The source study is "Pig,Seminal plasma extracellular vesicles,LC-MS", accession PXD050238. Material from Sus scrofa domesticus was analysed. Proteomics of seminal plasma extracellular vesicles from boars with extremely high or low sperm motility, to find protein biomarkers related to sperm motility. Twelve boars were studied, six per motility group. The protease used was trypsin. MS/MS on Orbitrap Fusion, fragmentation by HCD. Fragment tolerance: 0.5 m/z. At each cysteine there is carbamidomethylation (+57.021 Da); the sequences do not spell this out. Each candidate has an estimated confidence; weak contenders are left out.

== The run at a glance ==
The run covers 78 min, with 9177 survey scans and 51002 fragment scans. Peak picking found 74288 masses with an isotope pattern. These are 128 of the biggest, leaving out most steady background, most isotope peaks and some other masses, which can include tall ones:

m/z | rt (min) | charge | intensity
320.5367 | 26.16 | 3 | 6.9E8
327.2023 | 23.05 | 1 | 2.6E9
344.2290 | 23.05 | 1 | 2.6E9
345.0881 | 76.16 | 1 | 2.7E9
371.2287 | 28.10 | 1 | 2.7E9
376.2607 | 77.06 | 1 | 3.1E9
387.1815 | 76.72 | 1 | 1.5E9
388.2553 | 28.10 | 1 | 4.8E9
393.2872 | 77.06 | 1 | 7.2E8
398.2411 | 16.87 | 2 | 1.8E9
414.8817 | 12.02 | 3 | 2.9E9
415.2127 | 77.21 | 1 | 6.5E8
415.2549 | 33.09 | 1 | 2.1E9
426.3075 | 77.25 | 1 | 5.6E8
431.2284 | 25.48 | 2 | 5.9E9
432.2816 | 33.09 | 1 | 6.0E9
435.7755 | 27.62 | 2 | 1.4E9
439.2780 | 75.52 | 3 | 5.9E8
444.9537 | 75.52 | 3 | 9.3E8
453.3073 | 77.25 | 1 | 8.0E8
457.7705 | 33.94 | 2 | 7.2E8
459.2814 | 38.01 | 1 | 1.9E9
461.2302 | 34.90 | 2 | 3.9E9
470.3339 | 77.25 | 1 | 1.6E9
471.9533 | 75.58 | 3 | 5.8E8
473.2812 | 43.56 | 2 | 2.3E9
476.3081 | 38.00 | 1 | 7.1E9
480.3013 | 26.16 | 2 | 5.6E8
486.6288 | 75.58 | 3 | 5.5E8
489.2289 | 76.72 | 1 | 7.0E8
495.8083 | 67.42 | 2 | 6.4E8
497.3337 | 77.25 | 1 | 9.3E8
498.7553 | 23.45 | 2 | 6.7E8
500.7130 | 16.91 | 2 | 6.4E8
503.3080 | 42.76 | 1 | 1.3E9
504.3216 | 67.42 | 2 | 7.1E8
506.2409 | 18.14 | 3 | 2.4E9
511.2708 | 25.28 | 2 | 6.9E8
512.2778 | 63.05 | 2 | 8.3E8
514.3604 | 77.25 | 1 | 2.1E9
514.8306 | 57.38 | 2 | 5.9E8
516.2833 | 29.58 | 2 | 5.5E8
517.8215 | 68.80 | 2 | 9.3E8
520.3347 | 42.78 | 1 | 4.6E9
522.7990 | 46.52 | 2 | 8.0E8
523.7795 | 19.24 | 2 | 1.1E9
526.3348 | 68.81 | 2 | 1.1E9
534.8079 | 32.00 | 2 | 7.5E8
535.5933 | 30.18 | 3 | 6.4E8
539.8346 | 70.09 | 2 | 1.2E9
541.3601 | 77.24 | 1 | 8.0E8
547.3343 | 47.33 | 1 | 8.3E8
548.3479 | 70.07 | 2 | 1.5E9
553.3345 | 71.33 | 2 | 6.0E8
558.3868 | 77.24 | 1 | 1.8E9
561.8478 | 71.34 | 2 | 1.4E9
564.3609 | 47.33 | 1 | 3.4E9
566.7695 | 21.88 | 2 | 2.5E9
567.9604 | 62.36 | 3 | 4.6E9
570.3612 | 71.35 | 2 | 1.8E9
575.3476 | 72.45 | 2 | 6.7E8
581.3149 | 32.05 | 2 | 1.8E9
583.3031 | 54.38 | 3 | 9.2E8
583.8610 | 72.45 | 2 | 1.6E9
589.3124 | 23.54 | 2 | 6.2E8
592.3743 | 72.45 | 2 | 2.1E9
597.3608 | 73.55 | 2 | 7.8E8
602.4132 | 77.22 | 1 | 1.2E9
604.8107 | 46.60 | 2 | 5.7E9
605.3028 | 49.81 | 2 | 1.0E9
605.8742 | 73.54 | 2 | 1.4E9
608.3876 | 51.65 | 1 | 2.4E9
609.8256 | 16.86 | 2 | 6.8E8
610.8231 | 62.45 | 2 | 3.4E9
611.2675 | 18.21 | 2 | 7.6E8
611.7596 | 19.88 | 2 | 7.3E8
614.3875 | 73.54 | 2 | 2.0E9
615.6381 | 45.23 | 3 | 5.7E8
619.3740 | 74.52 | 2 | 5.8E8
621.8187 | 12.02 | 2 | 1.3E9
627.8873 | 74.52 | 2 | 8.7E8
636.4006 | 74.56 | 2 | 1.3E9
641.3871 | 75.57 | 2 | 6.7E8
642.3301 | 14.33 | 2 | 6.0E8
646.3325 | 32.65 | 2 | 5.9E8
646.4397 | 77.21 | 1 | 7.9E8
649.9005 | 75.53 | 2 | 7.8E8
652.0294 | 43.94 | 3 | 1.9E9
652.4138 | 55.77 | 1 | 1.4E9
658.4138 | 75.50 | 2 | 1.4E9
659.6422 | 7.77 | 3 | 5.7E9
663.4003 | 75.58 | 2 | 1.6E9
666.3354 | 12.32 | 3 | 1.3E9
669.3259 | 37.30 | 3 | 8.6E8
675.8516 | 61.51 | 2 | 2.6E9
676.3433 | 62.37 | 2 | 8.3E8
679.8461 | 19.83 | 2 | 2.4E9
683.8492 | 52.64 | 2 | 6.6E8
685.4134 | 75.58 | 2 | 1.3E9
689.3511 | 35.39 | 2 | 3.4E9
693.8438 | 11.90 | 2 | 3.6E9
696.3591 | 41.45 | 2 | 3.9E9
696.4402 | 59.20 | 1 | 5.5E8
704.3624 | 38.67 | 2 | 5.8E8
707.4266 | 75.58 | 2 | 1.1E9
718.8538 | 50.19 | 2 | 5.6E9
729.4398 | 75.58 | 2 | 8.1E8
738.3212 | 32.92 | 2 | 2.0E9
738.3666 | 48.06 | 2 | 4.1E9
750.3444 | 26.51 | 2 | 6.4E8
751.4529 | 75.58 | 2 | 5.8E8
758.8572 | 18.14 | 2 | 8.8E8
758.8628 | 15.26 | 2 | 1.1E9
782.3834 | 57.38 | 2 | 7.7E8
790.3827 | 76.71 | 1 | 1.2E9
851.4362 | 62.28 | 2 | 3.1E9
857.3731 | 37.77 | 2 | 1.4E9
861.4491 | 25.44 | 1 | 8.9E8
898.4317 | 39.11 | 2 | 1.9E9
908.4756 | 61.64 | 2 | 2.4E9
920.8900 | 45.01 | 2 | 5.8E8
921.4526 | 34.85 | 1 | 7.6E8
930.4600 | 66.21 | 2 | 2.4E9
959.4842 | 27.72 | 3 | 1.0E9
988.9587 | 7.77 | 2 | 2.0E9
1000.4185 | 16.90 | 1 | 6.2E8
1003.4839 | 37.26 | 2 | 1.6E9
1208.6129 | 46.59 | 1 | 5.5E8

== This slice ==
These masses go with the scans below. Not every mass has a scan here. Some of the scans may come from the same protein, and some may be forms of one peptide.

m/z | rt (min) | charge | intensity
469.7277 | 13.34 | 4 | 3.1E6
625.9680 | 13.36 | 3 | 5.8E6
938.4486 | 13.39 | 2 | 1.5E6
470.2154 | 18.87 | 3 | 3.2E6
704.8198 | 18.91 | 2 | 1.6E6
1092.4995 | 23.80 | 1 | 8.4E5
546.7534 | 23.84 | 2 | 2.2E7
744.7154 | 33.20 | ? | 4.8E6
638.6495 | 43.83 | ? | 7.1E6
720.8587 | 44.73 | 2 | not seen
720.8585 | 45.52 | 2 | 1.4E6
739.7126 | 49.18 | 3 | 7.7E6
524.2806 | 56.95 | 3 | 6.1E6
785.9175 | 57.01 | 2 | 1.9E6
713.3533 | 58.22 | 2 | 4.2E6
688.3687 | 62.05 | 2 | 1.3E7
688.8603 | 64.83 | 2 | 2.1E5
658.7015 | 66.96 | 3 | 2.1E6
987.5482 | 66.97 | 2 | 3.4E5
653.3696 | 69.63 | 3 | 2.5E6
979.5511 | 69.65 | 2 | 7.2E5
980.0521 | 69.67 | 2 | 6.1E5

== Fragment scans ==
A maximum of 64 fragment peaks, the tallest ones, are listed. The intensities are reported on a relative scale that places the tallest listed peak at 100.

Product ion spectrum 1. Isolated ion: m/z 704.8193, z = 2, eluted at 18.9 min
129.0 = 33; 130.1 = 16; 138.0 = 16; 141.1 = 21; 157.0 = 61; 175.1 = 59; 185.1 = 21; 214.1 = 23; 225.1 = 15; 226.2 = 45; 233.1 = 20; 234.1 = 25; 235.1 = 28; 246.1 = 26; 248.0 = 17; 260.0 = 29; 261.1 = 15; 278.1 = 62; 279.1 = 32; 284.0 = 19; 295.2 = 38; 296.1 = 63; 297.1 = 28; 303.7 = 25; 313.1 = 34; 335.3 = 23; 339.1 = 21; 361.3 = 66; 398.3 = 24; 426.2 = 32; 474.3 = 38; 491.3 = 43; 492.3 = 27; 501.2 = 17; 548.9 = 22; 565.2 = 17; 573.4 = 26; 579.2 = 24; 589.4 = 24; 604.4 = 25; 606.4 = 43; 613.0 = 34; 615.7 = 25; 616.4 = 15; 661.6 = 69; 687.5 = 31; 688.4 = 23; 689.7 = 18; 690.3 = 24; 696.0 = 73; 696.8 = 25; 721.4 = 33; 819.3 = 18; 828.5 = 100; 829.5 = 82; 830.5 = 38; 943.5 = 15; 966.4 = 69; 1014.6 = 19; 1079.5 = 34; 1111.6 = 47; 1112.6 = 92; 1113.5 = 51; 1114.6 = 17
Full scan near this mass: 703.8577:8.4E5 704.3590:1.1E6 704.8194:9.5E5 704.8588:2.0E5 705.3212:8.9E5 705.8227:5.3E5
Call: SPQIFDDDRCR
Match confidence: confident
Source protein: Unconventional myosin-Id (MYO1D, A0A0B8RTG1)
Assignments: {"157.0": "a2 or y1-H2O", "175.1": "y1", "185.1": "b2", "295.2": "b3-H2O", "296.1": "b3-NH3", "313.1": "b3", "335.3": "y2", "361.3": "y5 2+", "398.3": "a4", "426.2": "b4", "491.3": "y3", "548.9": "y8 2+", "573.4": "b5", "606.4": "y4", "613.0": "y9 2+", "661.6": "y10 2+", "688.4": "b6", "696.0": "precursor-H2O 2+", "721.4": "y5", "819.3": "y6-NH3"}

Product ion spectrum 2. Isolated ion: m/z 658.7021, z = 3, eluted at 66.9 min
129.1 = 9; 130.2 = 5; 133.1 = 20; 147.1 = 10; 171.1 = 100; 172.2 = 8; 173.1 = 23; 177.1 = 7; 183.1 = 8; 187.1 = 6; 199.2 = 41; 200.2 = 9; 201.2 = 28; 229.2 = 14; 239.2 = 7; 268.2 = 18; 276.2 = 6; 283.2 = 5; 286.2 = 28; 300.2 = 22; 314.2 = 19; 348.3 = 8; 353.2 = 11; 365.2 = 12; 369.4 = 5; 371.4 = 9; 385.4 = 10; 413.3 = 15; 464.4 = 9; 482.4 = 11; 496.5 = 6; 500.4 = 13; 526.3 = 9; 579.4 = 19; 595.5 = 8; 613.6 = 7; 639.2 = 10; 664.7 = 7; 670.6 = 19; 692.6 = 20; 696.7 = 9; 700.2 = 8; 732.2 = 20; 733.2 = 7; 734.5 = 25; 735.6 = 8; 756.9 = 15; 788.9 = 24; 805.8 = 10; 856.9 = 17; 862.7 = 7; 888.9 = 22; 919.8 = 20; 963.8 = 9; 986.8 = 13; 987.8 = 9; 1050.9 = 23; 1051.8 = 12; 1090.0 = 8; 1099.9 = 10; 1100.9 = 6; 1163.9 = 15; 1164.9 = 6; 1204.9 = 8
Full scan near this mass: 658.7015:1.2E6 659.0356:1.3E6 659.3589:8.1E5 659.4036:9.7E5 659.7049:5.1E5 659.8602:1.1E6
Call: VVSIIADLLSTKPDM[Oxidation]VEK
Match confidence: confident
Source protein: Unconventional myosin-Id (MYO1D, A0A0B8RTG1)
Assignments: {"147.1": "y1", "171.1": "a2", "199.2": "b2", "276.2": "y2", "286.2": "b3", "482.4": "y8 2+ or y13-H2O 3+", "639.2": "y11 2+", "670.6": "a7", "696.7": "y12 2+", "732.2": "y13 2+", "734.5": "y6", "735.6": "y6 iso1", "788.9": "y14 2+", "862.7": "y7", "888.9": "y16 2+", "963.8": "y8", "1050.9": "y9", "1051.8": "y9 iso1", "1163.9": "y10", "1164.9": "y10 iso1"}

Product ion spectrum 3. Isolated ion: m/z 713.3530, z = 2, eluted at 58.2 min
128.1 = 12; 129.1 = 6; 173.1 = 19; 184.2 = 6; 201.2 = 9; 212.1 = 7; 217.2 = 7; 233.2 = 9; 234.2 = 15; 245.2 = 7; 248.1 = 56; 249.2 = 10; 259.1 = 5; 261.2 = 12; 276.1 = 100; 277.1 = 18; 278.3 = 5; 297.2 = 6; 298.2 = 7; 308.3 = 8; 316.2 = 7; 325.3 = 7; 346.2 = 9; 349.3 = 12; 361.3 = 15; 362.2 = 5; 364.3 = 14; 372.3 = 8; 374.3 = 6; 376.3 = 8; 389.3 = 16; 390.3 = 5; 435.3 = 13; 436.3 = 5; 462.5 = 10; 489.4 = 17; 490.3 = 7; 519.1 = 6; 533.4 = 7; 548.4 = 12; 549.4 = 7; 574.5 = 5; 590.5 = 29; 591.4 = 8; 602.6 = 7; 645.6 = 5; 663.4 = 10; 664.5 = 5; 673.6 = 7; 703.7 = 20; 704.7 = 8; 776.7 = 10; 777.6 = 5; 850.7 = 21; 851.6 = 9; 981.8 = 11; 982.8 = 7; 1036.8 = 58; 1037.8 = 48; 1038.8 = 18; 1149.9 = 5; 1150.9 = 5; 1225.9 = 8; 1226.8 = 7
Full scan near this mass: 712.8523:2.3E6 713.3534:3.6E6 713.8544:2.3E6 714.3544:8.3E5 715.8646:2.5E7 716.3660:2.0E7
Call: VTDEMFLGALN[Deamidated]SK
Match confidence: confident
Source protein: Unconventional myosin-Id (MYO1D, A0A0B8RTG1)
Assignments: {"173.1": "a2", "201.2": "b2", "217.2": "y2-NH3", "234.2": "y2", "298.2": "b3-H2O", "316.2": "b3", "349.3": "y3", "462.5": "y4", "533.4": "y5", "548.4": "a5", "590.5": "y6", "591.4": "y6 iso1", "703.7": "y7", "850.7": "y8", "851.6": "y8 iso1", "981.8": "y9", "982.8": "y9 iso1", "1225.9": "y11", "1226.8": "y11 iso1"}

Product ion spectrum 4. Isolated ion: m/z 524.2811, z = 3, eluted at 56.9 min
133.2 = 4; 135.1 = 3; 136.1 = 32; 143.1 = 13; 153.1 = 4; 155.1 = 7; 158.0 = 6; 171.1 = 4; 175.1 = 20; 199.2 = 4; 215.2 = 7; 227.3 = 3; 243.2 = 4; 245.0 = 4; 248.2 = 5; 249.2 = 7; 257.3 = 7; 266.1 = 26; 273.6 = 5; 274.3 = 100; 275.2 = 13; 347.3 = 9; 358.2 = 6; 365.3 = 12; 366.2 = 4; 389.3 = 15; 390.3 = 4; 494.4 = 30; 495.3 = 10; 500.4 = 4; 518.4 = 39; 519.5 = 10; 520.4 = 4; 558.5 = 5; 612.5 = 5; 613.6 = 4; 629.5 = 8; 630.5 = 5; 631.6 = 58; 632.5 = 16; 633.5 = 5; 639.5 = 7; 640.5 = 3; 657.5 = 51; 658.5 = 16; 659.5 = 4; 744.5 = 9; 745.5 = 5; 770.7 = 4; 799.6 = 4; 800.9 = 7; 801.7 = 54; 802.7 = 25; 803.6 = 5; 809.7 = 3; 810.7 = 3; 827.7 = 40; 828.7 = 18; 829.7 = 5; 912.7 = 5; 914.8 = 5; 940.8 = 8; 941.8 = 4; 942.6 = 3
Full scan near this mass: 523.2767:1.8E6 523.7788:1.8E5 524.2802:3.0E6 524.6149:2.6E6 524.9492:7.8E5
Call: HQVEYLGLLEN[Deamidated]VR
Match confidence: confident
Source protein: Unconventional myosin-Id (MYO1D, A0A0B8RTG1)
Assignments: {"136.1": "immonium Y", "175.1": "y1", "257.3": "y2-NH3", "266.1": "b2", "274.3": "y2", "347.3": "b3-H2O", "365.3": "b3", "366.2": "b3 iso1", "389.3": "y3", "390.3": "y3 iso1", "494.4": "b4", "495.3": "b4 iso1", "500.4": "y4-H2O", "518.4": "y4", "519.5": "y4 iso1", "629.5": "a5", "631.6": "y5", "632.5": "y5 iso1", "657.5": "b5", "658.5": "b5 iso1", "744.5": "y6", "745.5": "y6 iso1", "770.7": "b6", "801.7": "y7", "802.7": "y7 iso1", "827.7": "b7", "828.7": "b7 iso1", "914.8": "y8", "940.8": "b8", "941.8": "b8 iso1"}

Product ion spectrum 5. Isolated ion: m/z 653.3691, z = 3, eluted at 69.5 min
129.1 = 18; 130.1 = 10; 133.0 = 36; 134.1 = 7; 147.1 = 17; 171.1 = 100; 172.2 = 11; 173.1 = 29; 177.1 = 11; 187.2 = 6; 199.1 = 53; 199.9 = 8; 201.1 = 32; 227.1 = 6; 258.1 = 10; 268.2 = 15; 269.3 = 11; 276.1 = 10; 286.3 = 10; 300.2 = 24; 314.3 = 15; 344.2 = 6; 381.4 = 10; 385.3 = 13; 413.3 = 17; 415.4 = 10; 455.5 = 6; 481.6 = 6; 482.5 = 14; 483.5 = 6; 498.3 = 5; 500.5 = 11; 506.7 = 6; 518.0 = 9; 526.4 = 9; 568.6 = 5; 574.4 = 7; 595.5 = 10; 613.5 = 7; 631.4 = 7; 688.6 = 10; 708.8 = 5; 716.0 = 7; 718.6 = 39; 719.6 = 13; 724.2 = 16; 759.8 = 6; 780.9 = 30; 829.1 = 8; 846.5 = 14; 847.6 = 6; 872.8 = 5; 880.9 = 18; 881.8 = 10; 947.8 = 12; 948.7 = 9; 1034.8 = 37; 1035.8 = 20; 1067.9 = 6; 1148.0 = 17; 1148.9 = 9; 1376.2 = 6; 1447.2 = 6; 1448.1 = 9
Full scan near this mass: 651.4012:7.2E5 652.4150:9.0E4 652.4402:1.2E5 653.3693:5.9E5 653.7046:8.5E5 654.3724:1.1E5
Compared with scan 2, the neutral mass is about 16.00 Da lighter. Shared peaks include that scan's b2, b3, y1 and y2. Shifted by that mass: that scan's y6 to 718.6, y7 to 846.5, y8 to 947.8, y9 to 1034.8, y10 to 1148.0.
Call: VVSIIADLLSTKPDMVEK
Match confidence: confident
Source protein: Unconventional myosin-Id (MYO1D, A0A0B8RTG1)
Assignments: {"147.1": "y1", "171.1": "a2", "199.1": "b2", "268.2": "b3-H2O", "276.1": "y2", "286.3": "b3", "381.4": "b4-H2O", "518.0": "y9 2+", "574.4": "y10 2+", "688.6": "y12 2+", "718.6": "y6", "719.6": "y6 iso1", "724.2": "y13 2+", "780.9": "y14 2+", "846.5": "y7", "847.6": "y7 iso1", "880.9": "y16 2+", "947.8": "y8", "948.7": "y8 iso1", "1034.8": "y9", "1035.8": "y9 iso1", "1148.0": "y10", "1148.9": "y10 iso1"}

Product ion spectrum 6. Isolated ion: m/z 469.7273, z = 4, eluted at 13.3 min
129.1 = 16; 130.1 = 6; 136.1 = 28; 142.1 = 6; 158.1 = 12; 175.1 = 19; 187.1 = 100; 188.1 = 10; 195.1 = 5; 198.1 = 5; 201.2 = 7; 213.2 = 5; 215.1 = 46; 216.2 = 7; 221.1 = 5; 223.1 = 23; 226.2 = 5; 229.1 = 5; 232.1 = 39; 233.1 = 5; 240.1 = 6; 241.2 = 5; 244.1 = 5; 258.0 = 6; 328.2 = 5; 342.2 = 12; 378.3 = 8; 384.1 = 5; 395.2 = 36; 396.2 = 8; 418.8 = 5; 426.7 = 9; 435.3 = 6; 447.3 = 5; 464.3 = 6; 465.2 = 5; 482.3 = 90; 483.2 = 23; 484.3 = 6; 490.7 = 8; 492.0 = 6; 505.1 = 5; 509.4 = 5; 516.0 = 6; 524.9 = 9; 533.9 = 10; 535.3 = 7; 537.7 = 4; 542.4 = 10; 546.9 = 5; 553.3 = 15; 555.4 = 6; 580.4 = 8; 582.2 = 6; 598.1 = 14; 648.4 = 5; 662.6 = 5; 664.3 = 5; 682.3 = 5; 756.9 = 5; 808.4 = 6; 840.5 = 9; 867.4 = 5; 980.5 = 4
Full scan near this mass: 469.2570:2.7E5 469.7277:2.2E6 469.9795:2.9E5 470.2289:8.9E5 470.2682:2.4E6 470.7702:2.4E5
Call: DVIDKQHTEQEASYGR
Match confidence: confident
Source protein: Unconventional myosin-Id (MYO1D, A0A0B8RTG1)
Assignments: {"136.1": "immonium Y", "158.1": "y1-NH3", "175.1": "y1", "187.1": "a2", "215.1": "b2", "232.1": "y2", "328.2": "b3", "395.2": "y3", "396.2": "y3 iso1", "464.3": "y4-H2O", "482.3": "y4", "483.2": "y4 iso1", "524.9": "b9-H2O 2+", "533.9": "b9 2+", "535.3": "y5-H2O", "553.3": "y5", "598.1": "b10 2+", "664.3": "y6-H2O", "808.4": "a7"}

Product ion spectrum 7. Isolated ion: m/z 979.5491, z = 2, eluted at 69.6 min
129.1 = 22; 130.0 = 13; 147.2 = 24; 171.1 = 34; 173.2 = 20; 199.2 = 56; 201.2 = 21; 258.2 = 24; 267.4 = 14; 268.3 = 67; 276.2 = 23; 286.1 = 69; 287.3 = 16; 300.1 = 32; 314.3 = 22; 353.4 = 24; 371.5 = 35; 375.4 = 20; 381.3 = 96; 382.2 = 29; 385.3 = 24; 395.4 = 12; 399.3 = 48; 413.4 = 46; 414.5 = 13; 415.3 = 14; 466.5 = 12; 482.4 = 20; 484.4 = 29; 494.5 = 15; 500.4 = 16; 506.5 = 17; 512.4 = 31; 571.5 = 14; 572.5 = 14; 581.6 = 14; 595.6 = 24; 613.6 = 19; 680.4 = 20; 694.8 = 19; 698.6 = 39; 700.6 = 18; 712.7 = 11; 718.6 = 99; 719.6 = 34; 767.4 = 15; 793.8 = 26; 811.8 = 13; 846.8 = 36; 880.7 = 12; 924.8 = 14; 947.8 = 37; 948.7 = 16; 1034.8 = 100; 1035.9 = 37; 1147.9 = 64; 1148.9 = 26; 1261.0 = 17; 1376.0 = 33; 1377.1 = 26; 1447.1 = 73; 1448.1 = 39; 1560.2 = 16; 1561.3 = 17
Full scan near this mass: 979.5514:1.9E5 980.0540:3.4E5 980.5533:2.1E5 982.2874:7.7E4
The same neutral mass as scan 5, at another charge and at about the same time. The peaks in common include that scan's y1, y2, y6, y7, y8, y9, y10 and y16 2+.
Call: VVSIIADLLSTKPDMVEK
Match confidence: confident
Source protein: Unconventional myosin-Id (MYO1D, A0A0B8RTG1)
Assignments: {"147.2": "y1", "199.2": "b2", "268.3": "b3-H2O", "276.2": "y2", "286.1": "b3", "371.5": "a4", "375.4": "y3", "399.3": "b4", "494.5": "b5-H2O", "506.5": "y4", "512.4": "b5", "698.6": "b7", "700.6": "y6-H2O", "718.6": "y6", "719.6": "y6 iso1", "793.8": "b8-H2O", "811.8": "b8", "846.8": "y7", "880.7": "y16 2+", "924.8": "b9", "947.8": "y8", "948.7": "y8 iso1", "1034.8": "y9", "1035.9": "y9 iso1", "1147.9": "y10", "1148.9": "y10 iso1", "1261.0": "y11", "1376.0": "y12", "1377.1": "y12 iso1", "1447.1": "y13", "1448.1": "y13 iso1", "1560.2": "y14", "1561.3": "y14 iso1"}

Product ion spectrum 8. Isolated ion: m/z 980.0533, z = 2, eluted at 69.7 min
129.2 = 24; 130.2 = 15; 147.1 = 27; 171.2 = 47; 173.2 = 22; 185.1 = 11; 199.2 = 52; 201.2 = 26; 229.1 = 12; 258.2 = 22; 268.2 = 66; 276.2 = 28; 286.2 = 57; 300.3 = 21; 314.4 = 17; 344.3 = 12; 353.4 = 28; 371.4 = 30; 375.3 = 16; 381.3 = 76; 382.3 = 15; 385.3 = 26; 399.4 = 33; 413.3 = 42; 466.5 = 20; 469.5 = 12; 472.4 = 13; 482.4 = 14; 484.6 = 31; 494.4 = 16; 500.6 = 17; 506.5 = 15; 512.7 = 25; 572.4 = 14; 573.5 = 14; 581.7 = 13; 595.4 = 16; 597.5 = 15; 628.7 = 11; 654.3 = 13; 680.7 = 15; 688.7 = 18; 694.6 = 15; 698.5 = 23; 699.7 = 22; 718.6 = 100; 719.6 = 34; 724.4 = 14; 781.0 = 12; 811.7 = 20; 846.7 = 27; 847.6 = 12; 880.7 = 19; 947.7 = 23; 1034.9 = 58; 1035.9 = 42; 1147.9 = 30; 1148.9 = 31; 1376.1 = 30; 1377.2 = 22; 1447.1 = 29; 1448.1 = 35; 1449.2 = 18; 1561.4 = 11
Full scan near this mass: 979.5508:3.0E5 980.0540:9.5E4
Call: VVSIIADLLSTKPDMVEK as its M+1 isotope
Match confidence: confident
Source protein: Unconventional myosin-Id (MYO1D, A0A0B8RTG1)
Assignments: {"147.1": "y1", "171.2": "a2", "199.2": "b2", "258.2": "a3 or y2-H2O", "268.2": "b3-H2O", "276.2": "y2", "286.2": "b3", "371.4": "a4", "375.3": "y3", "399.4": "b4", "484.6": "a5", "494.4": "b5-H2O", "506.5": "y4", "512.7": "b5", "680.7": "b7-H2O", "688.7": "y12 2+", "698.5": "b7", "718.6": "y6", "719.6": "y6 iso1", "811.7": "b8", "846.7": "y7", "847.6": "y7 iso1", "880.7": "y16 2+", "947.7": "y8", "1034.9": "y9", "1035.9": "y9 iso1", "1147.9": "y10", "1376.1": "y12", "1377.2": "y12 iso1", "1447.1": "y13"}

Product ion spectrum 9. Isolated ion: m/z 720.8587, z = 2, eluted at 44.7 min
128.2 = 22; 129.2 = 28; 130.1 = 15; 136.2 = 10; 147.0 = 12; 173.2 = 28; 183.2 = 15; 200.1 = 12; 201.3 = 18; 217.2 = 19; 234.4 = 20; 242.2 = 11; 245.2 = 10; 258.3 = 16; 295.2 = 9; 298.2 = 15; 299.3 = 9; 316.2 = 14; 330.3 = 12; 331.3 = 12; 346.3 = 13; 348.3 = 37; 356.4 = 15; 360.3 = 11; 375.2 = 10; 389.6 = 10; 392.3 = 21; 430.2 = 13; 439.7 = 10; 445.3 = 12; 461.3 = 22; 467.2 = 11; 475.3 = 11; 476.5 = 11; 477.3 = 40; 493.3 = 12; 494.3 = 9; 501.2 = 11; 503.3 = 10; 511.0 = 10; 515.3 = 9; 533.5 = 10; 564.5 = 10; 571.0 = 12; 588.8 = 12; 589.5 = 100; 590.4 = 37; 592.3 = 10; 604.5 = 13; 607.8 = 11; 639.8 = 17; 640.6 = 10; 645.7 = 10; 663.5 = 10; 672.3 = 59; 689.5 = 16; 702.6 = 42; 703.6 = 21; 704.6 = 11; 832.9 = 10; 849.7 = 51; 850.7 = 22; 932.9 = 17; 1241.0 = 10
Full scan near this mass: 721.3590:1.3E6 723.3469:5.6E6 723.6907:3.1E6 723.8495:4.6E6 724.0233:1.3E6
Call: VTDEM[Oxidation]FLGALNSK
Match confidence: confident
Source protein: Unconventional myosin-Id (MYO1D, A0A0B8RTG1)
Assignments: {"129.2": "y1-H2O", "173.2": "a2", "183.2": "b2-H2O", "201.3": "b2", "234.4": "y2", "298.2": "b3-H2O", "348.3": "y3", "445.3": "b4", "461.3": "y4", "589.5": "y6", "590.4": "y6 iso1", "592.3": "b5", "702.6": "y7", "703.6": "y7 iso1", "849.7": "y8", "850.7": "y8 iso1"}

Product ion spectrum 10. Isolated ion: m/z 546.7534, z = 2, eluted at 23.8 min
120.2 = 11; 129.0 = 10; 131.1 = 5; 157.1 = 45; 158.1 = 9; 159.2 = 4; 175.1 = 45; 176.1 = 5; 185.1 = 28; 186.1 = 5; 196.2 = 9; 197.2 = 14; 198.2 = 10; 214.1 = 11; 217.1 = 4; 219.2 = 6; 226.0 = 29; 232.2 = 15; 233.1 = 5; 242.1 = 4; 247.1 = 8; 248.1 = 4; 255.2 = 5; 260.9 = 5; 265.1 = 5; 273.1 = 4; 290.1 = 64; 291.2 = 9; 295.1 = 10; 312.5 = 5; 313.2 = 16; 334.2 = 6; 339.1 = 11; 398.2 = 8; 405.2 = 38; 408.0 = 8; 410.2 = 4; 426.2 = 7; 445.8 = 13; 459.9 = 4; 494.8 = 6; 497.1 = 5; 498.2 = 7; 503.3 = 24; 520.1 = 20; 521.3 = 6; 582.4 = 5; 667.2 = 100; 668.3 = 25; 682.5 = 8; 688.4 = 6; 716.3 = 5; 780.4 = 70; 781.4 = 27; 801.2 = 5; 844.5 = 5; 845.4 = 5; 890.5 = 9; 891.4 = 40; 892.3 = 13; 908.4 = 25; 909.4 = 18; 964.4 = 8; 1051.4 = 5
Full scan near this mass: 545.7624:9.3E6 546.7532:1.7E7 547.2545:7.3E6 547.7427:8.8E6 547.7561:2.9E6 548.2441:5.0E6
Compared with scan 1, the neutral mass is about 316.13 Da lighter. The peaks in common include scan 1's b2, b3, b4, b6 and y1. Shifted by that mass, divided by the ion's charge: scan 1's y4 to 290.1 (y2 here), y5 to 405.2 (y3 here), y10 2+ to 503.3 (y8 2+ here).
Call: SPQIFDDDR
Match confidence: confident
Source protein: Unconventional myosin-Id (MYO1D, A0A0B8RTG1)
Assignments: {"120.2": "immonium F", "157.1": "a2", "175.1": "y1", "185.1": "b2", "273.1": "y2-NH3", "290.1": "y2", "295.1": "b3-H2O", "313.2": "b3", "334.2": "y5 2+", "398.2": "a4", "405.2": "y3", "426.2": "b4", "445.8": "y7-H2O 2+", "503.3": "y8 2+", "520.1": "y4", "521.3": "y4 iso1", "667.2": "y5", "668.3": "y5 iso1", "688.4": "b6", "780.4": "y6", "781.4": "y6 iso1", "890.5": "y7-H2O or a8", "891.4": "y7-NH3", "892.3": "y7-NH3 iso1", "908.4": "y7", "909.4": "y7 iso1"}

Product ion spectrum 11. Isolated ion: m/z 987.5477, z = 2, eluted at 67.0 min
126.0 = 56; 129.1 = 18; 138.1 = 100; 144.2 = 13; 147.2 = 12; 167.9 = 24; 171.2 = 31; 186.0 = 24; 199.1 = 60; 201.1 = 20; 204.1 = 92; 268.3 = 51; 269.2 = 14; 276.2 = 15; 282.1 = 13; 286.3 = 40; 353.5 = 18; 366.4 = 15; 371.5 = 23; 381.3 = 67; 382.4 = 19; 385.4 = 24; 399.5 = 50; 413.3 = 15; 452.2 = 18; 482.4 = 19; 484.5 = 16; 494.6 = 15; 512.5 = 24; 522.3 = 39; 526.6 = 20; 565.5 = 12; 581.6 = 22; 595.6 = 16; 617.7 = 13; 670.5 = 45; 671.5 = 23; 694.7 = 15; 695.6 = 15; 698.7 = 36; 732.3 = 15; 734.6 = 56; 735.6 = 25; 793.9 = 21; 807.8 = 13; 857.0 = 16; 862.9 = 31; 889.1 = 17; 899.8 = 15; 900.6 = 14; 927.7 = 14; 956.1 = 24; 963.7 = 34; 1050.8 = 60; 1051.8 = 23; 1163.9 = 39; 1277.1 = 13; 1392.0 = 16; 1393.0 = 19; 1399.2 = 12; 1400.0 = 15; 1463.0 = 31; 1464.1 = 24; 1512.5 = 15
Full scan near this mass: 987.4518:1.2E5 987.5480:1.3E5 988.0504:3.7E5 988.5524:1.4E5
Same neutral mass as scan 2, at another charge and at about the same time. Shared peaks include that scan's y1, y2, y6, y7, y8, y9, y10 and y13 2+.
Call: VVSIIADLLSTKPDM[Oxidation]VEK
Match confidence: confident
Source protein: Unconventional myosin-Id (MYO1D, A0A0B8RTG1)
Assignments: {"147.2": "y1", "171.2": "a2", "199.1": "b2", "268.3": "b3-H2O", "276.2": "y2", "286.3": "b3", "371.5": "a4", "399.5": "b4", "484.5": "a5", "494.6": "b5-H2O", "512.5": "b5", "522.3": "y4", "565.5": "b6-H2O", "670.5": "a7", "698.7": "b7", "732.3": "y13 2+", "734.6": "y6", "735.6": "y6 iso1", "793.9": "b8-H2O", "862.9": "y7", "963.7": "y8", "1050.8": "y9", "1051.8": "y9 iso1", "1163.9": "y10", "1277.1": "y11", "1392.0": "y12", "1463.0": "y13", "1464.1": "y13 iso1"}

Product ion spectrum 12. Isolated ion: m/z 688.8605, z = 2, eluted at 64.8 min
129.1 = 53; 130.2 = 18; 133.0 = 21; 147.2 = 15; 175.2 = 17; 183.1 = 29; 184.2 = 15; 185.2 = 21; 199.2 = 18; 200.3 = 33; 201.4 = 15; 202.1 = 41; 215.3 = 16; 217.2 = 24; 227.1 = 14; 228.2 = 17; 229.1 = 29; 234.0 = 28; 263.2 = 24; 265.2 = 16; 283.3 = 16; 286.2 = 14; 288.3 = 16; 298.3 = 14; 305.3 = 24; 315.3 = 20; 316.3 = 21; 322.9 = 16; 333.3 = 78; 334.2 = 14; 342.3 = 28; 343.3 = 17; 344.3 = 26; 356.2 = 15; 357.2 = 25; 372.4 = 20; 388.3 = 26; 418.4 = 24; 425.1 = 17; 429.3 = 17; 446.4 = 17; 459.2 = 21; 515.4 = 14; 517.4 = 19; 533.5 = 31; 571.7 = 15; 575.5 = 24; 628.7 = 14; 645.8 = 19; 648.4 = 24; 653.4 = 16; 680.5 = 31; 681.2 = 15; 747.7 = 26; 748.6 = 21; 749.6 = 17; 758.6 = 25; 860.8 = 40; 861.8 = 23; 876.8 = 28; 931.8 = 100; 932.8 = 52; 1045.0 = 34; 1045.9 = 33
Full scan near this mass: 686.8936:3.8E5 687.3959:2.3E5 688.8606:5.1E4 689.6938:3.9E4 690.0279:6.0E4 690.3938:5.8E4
Call: NSMIALVDN[Deamidated]LASK
Match confidence: confident
Source protein: Unconventional myosin-Id (MYO1D, A0A0B8RTG1)
Assignments: {"147.2": "y1", "185.2": "b2-NH3", "202.1": "b2", "217.2": "y2-NH3", "288.3": "y3-NH3", "305.3": "y3 or a3", "315.3": "b3-H2O", "316.3": "b3-NH3", "333.3": "b3", "418.4": "y4 or a4", "429.3": "b4-NH3", "446.4": "b4", "515.4": "y5-H2O", "517.4": "b5", "533.5": "y5", "648.4": "y6", "747.7": "y7", "860.8": "y8", "861.8": "y8 iso1", "931.8": "y9", "932.8": "y9 iso1", "1045.0": "y10"}

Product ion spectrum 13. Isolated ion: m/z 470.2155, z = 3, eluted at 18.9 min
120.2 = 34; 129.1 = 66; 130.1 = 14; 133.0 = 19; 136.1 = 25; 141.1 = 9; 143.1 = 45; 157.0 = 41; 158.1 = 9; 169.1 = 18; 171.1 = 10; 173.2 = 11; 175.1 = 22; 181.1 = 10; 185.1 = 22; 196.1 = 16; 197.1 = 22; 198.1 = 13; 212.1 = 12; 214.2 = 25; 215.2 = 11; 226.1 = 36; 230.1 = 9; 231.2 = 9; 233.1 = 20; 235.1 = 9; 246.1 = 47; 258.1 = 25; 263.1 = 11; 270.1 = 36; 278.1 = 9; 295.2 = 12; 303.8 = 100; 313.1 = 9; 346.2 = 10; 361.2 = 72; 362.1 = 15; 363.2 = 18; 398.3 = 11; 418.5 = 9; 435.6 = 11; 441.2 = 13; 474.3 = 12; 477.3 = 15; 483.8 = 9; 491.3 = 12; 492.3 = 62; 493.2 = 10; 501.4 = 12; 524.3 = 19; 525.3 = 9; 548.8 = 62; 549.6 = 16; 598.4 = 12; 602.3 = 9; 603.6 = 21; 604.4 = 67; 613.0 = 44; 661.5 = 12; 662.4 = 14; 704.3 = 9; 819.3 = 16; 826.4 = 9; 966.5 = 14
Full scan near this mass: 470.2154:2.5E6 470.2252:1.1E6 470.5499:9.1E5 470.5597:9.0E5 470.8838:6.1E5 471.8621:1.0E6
Same neutral mass as scan 1, at another charge and at about the same time. The peaks in common include that scan's b2, b3, y1, y3, y5 2+, y8 2+, y9 2+ and y10 2+.
Call: SPQIFDDDRCR
Match confidence: confident
Source protein: Unconventional myosin-Id (MYO1D, A0A0B8RTG1)
Assignments: {"120.2": "immonium F", "157.0": "a2", "175.1": "y1", "185.1": "b2", "246.1": "y3 2+", "295.2": "b3-H2O", "303.8": "y4 2+", "313.1": "b3", "361.2": "y5 2+", "474.3": "y3-NH3", "491.3": "y3", "492.3": "y7 2+", "548.8": "y8 2+", "613.0": "y9 2+", "661.5": "y10 2+"}

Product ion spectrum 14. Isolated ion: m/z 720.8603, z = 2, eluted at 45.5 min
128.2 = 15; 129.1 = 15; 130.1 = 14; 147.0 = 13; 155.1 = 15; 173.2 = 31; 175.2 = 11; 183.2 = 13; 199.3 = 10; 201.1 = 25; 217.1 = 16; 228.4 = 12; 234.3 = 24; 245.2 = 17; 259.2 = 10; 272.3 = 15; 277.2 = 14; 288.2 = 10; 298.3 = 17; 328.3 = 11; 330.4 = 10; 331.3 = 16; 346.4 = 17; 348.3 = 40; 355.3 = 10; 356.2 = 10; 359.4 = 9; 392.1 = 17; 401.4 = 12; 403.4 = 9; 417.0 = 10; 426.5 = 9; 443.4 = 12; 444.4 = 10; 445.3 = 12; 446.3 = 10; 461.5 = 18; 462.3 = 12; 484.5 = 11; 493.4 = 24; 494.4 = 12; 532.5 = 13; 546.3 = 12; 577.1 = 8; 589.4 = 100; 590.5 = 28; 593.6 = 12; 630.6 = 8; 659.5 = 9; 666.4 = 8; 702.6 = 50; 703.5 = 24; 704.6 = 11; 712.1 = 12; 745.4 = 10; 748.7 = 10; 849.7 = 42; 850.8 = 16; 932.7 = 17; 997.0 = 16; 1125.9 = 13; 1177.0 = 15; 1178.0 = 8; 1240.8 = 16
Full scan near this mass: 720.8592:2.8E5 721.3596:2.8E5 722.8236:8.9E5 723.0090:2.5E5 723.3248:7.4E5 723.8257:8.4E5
Same precursor as scan 9. Shared peaks include scan 9's b4, y2, y3, y4, y6, y7 and y8.
Call: VTDEM[Oxidation]FLGALNSK
Match confidence: confident
Source protein: Unconventional myosin-Id (MYO1D, A0A0B8RTG1)
Assignments: {"173.2": "a2", "183.2": "b2-H2O", "234.3": "y2", "298.3": "b3-H2O", "330.4": "y3-H2O", "331.3": "y3-NH3", "348.3": "y3", "443.4": "y4-H2O", "445.3": "b4", "461.5": "y4", "532.5": "y5", "589.4": "y6", "590.5": "y6 iso1", "702.6": "y7", "703.5": "y7 iso1", "712.1": "precursor-H2O 2+", "849.7": "y8", "850.8": "y8 iso1", "1125.9": "y10", "1240.8": "y11"}

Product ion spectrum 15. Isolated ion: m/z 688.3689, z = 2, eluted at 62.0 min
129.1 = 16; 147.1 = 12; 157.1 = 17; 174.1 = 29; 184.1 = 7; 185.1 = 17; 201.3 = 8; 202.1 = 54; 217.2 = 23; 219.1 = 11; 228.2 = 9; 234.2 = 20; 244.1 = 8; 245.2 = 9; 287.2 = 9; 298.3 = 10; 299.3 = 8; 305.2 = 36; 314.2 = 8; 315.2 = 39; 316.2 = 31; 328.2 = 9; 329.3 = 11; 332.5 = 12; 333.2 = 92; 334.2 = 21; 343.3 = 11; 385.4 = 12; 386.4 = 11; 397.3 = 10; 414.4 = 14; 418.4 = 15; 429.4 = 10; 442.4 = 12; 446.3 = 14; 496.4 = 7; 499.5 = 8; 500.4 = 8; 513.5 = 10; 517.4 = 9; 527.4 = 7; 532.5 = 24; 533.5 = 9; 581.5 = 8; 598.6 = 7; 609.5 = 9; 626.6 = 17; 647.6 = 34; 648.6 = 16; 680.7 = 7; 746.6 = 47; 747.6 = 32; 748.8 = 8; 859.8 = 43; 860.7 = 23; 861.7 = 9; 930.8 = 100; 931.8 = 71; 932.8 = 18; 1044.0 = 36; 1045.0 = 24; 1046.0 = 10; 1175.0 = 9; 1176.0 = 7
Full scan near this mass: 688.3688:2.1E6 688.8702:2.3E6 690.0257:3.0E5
Relative to scan 12, the neutral mass is about 0.98 Da lighter. The peaks in common include scan 12's b2, b3, b4, b5 and y1.
Call: NSMIALVDNLASK
Match confidence: confident
Source protein: Unconventional myosin-Id (MYO1D, A0A0B8RTG1)
Assignments: {"129.1": "y1-H2O", "147.1": "y1", "174.1": "a2", "184.1": "b2-H2O", "185.1": "b2-NH3", "202.1": "b2", "217.2": "y2-NH3", "234.2": "y2", "305.2": "y3 or a3", "315.2": "b3-H2O", "333.2": "b3", "418.4": "y4", "429.4": "b4-NH3", "446.3": "b4", "499.5": "b5-H2O", "500.4": "b5-NH3", "517.4": "b5", "532.5": "y5", "533.5": "y5 iso1", "647.6": "y6", "648.6": "y6 iso1", "746.6": "y7", "859.8": "y8", "860.7": "y8 iso1", "930.8": "y9", "931.8": "y9 iso1", "1044.0": "y10", "1045.0": "y10 iso1", "1175.0": "y11", "1176.0": "y11 iso1"}

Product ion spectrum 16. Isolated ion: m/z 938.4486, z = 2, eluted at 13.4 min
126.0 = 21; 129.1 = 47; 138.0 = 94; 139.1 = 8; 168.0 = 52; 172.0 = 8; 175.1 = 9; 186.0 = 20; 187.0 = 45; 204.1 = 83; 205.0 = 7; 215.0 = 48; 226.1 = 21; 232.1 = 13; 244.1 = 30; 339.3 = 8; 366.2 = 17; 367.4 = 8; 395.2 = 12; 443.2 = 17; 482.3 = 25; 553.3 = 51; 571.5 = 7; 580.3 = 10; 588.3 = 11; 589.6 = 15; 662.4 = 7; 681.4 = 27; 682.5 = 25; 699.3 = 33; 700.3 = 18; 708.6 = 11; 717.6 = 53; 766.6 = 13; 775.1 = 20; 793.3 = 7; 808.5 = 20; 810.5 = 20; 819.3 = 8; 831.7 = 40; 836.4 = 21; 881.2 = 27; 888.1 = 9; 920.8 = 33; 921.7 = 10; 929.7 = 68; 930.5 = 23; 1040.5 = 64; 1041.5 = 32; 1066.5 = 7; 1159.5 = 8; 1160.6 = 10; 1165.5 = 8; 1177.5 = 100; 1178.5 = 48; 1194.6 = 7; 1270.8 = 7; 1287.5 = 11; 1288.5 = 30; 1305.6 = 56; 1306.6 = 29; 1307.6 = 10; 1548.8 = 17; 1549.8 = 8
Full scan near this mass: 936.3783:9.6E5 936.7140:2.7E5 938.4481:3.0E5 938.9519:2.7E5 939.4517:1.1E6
Same neutral mass as scan 6, in a different charge state and at about the same time. Recurring here: that scan's b2, y1, y2, y3, y4 and y5.
Call: DVIDKQHTEQEASYGR
Match confidence: confident
Source protein: Unconventional myosin-Id (MYO1D, A0A0B8RTG1)
Assignments: {"175.1": "y1", "187.0": "a2", "215.0": "b2", "232.1": "y2", "395.2": "y3", "443.2": "b4", "482.3": "y4", "553.3": "y5", "571.5": "b5", "580.3": "y10-H2O 2+", "662.4": "b11 2+", "681.4": "b6-H2O", "699.3": "b6", "700.3": "b6 iso1", "717.6": "y12 2+", "775.1": "y13 2+", "793.3": "y7-NH3", "808.5": "a7", "810.5": "y7", "819.3": "b7-NH3", "831.7": "y14 2+", "836.4": "b7", "881.2": "y15 2+", "929.7": "precursor-H2O 2+", "1040.5": "y9", "1041.5": "y9 iso1", "1066.5": "b9", "1159.5": "y10-H2O", "1160.6": "y10-NH3", "1177.5": "y10", "1178.5": "y10 iso1", "1194.6": "b10", "1287.5": "y11-H2O", "1288.5": "y11-NH3", "1305.6": "y11", "1548.8": "y13", "1549.8": "y13 iso1"}

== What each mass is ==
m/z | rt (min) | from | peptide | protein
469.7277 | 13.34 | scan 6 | DVIDKQHTEQEASYGR | MYO1D
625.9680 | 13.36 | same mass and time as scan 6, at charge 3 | DVIDKQHTEQEASYGR | MYO1D
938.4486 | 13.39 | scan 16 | DVIDKQHTEQEASYGR | MYO1D
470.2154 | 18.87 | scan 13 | SPQIFDDDRCR | MYO1D
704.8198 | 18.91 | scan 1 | SPQIFDDDRCR | MYO1D
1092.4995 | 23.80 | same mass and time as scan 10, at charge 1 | SPQIFDDDR | MYO1D
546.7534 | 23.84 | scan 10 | SPQIFDDDR | MYO1D
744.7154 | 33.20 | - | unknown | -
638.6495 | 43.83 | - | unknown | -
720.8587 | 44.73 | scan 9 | VTDEM[Oxidation]FLGALNSK | MYO1D
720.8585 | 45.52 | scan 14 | VTDEM[Oxidation]FLGALNSK | MYO1D
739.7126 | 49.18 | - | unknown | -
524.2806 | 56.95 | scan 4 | HQVEYLGLLEN[Deamidated]VR | MYO1D
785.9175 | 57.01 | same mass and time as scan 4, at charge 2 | HQVEYLGLLEN[Deamidated]VR | MYO1D
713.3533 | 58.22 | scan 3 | VTDEMFLGALN[Deamidated]SK | MYO1D
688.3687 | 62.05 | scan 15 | NSMIALVDNLASK | MYO1D
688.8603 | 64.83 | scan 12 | NSMIALVDN[Deamidated]LASK | MYO1D
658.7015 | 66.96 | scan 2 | VVSIIADLLSTKPDM[Oxidation]VEK | MYO1D
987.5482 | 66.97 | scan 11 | VVSIIADLLSTKPDM[Oxidation]VEK | MYO1D
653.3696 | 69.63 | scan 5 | VVSIIADLLSTKPDMVEK | MYO1D
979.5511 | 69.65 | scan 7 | VVSIIADLLSTKPDMVEK | MYO1D
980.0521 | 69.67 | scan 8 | VVSIIADLLSTKPDMVEK as its M+1 isotope | MYO1D

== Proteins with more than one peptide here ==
- Scans 1, 2, 3, 4, 5, 6, 7, 8, 9, 10, 11, 12, 13, 14, 15 and 16: 7 peptides of Unconventional myosin-Id (MYO1D, A0A0B8RTG1). These scans cover residues 296-313, 325-340, 466-478, 570-582 and 597-620 of its 1006 residues.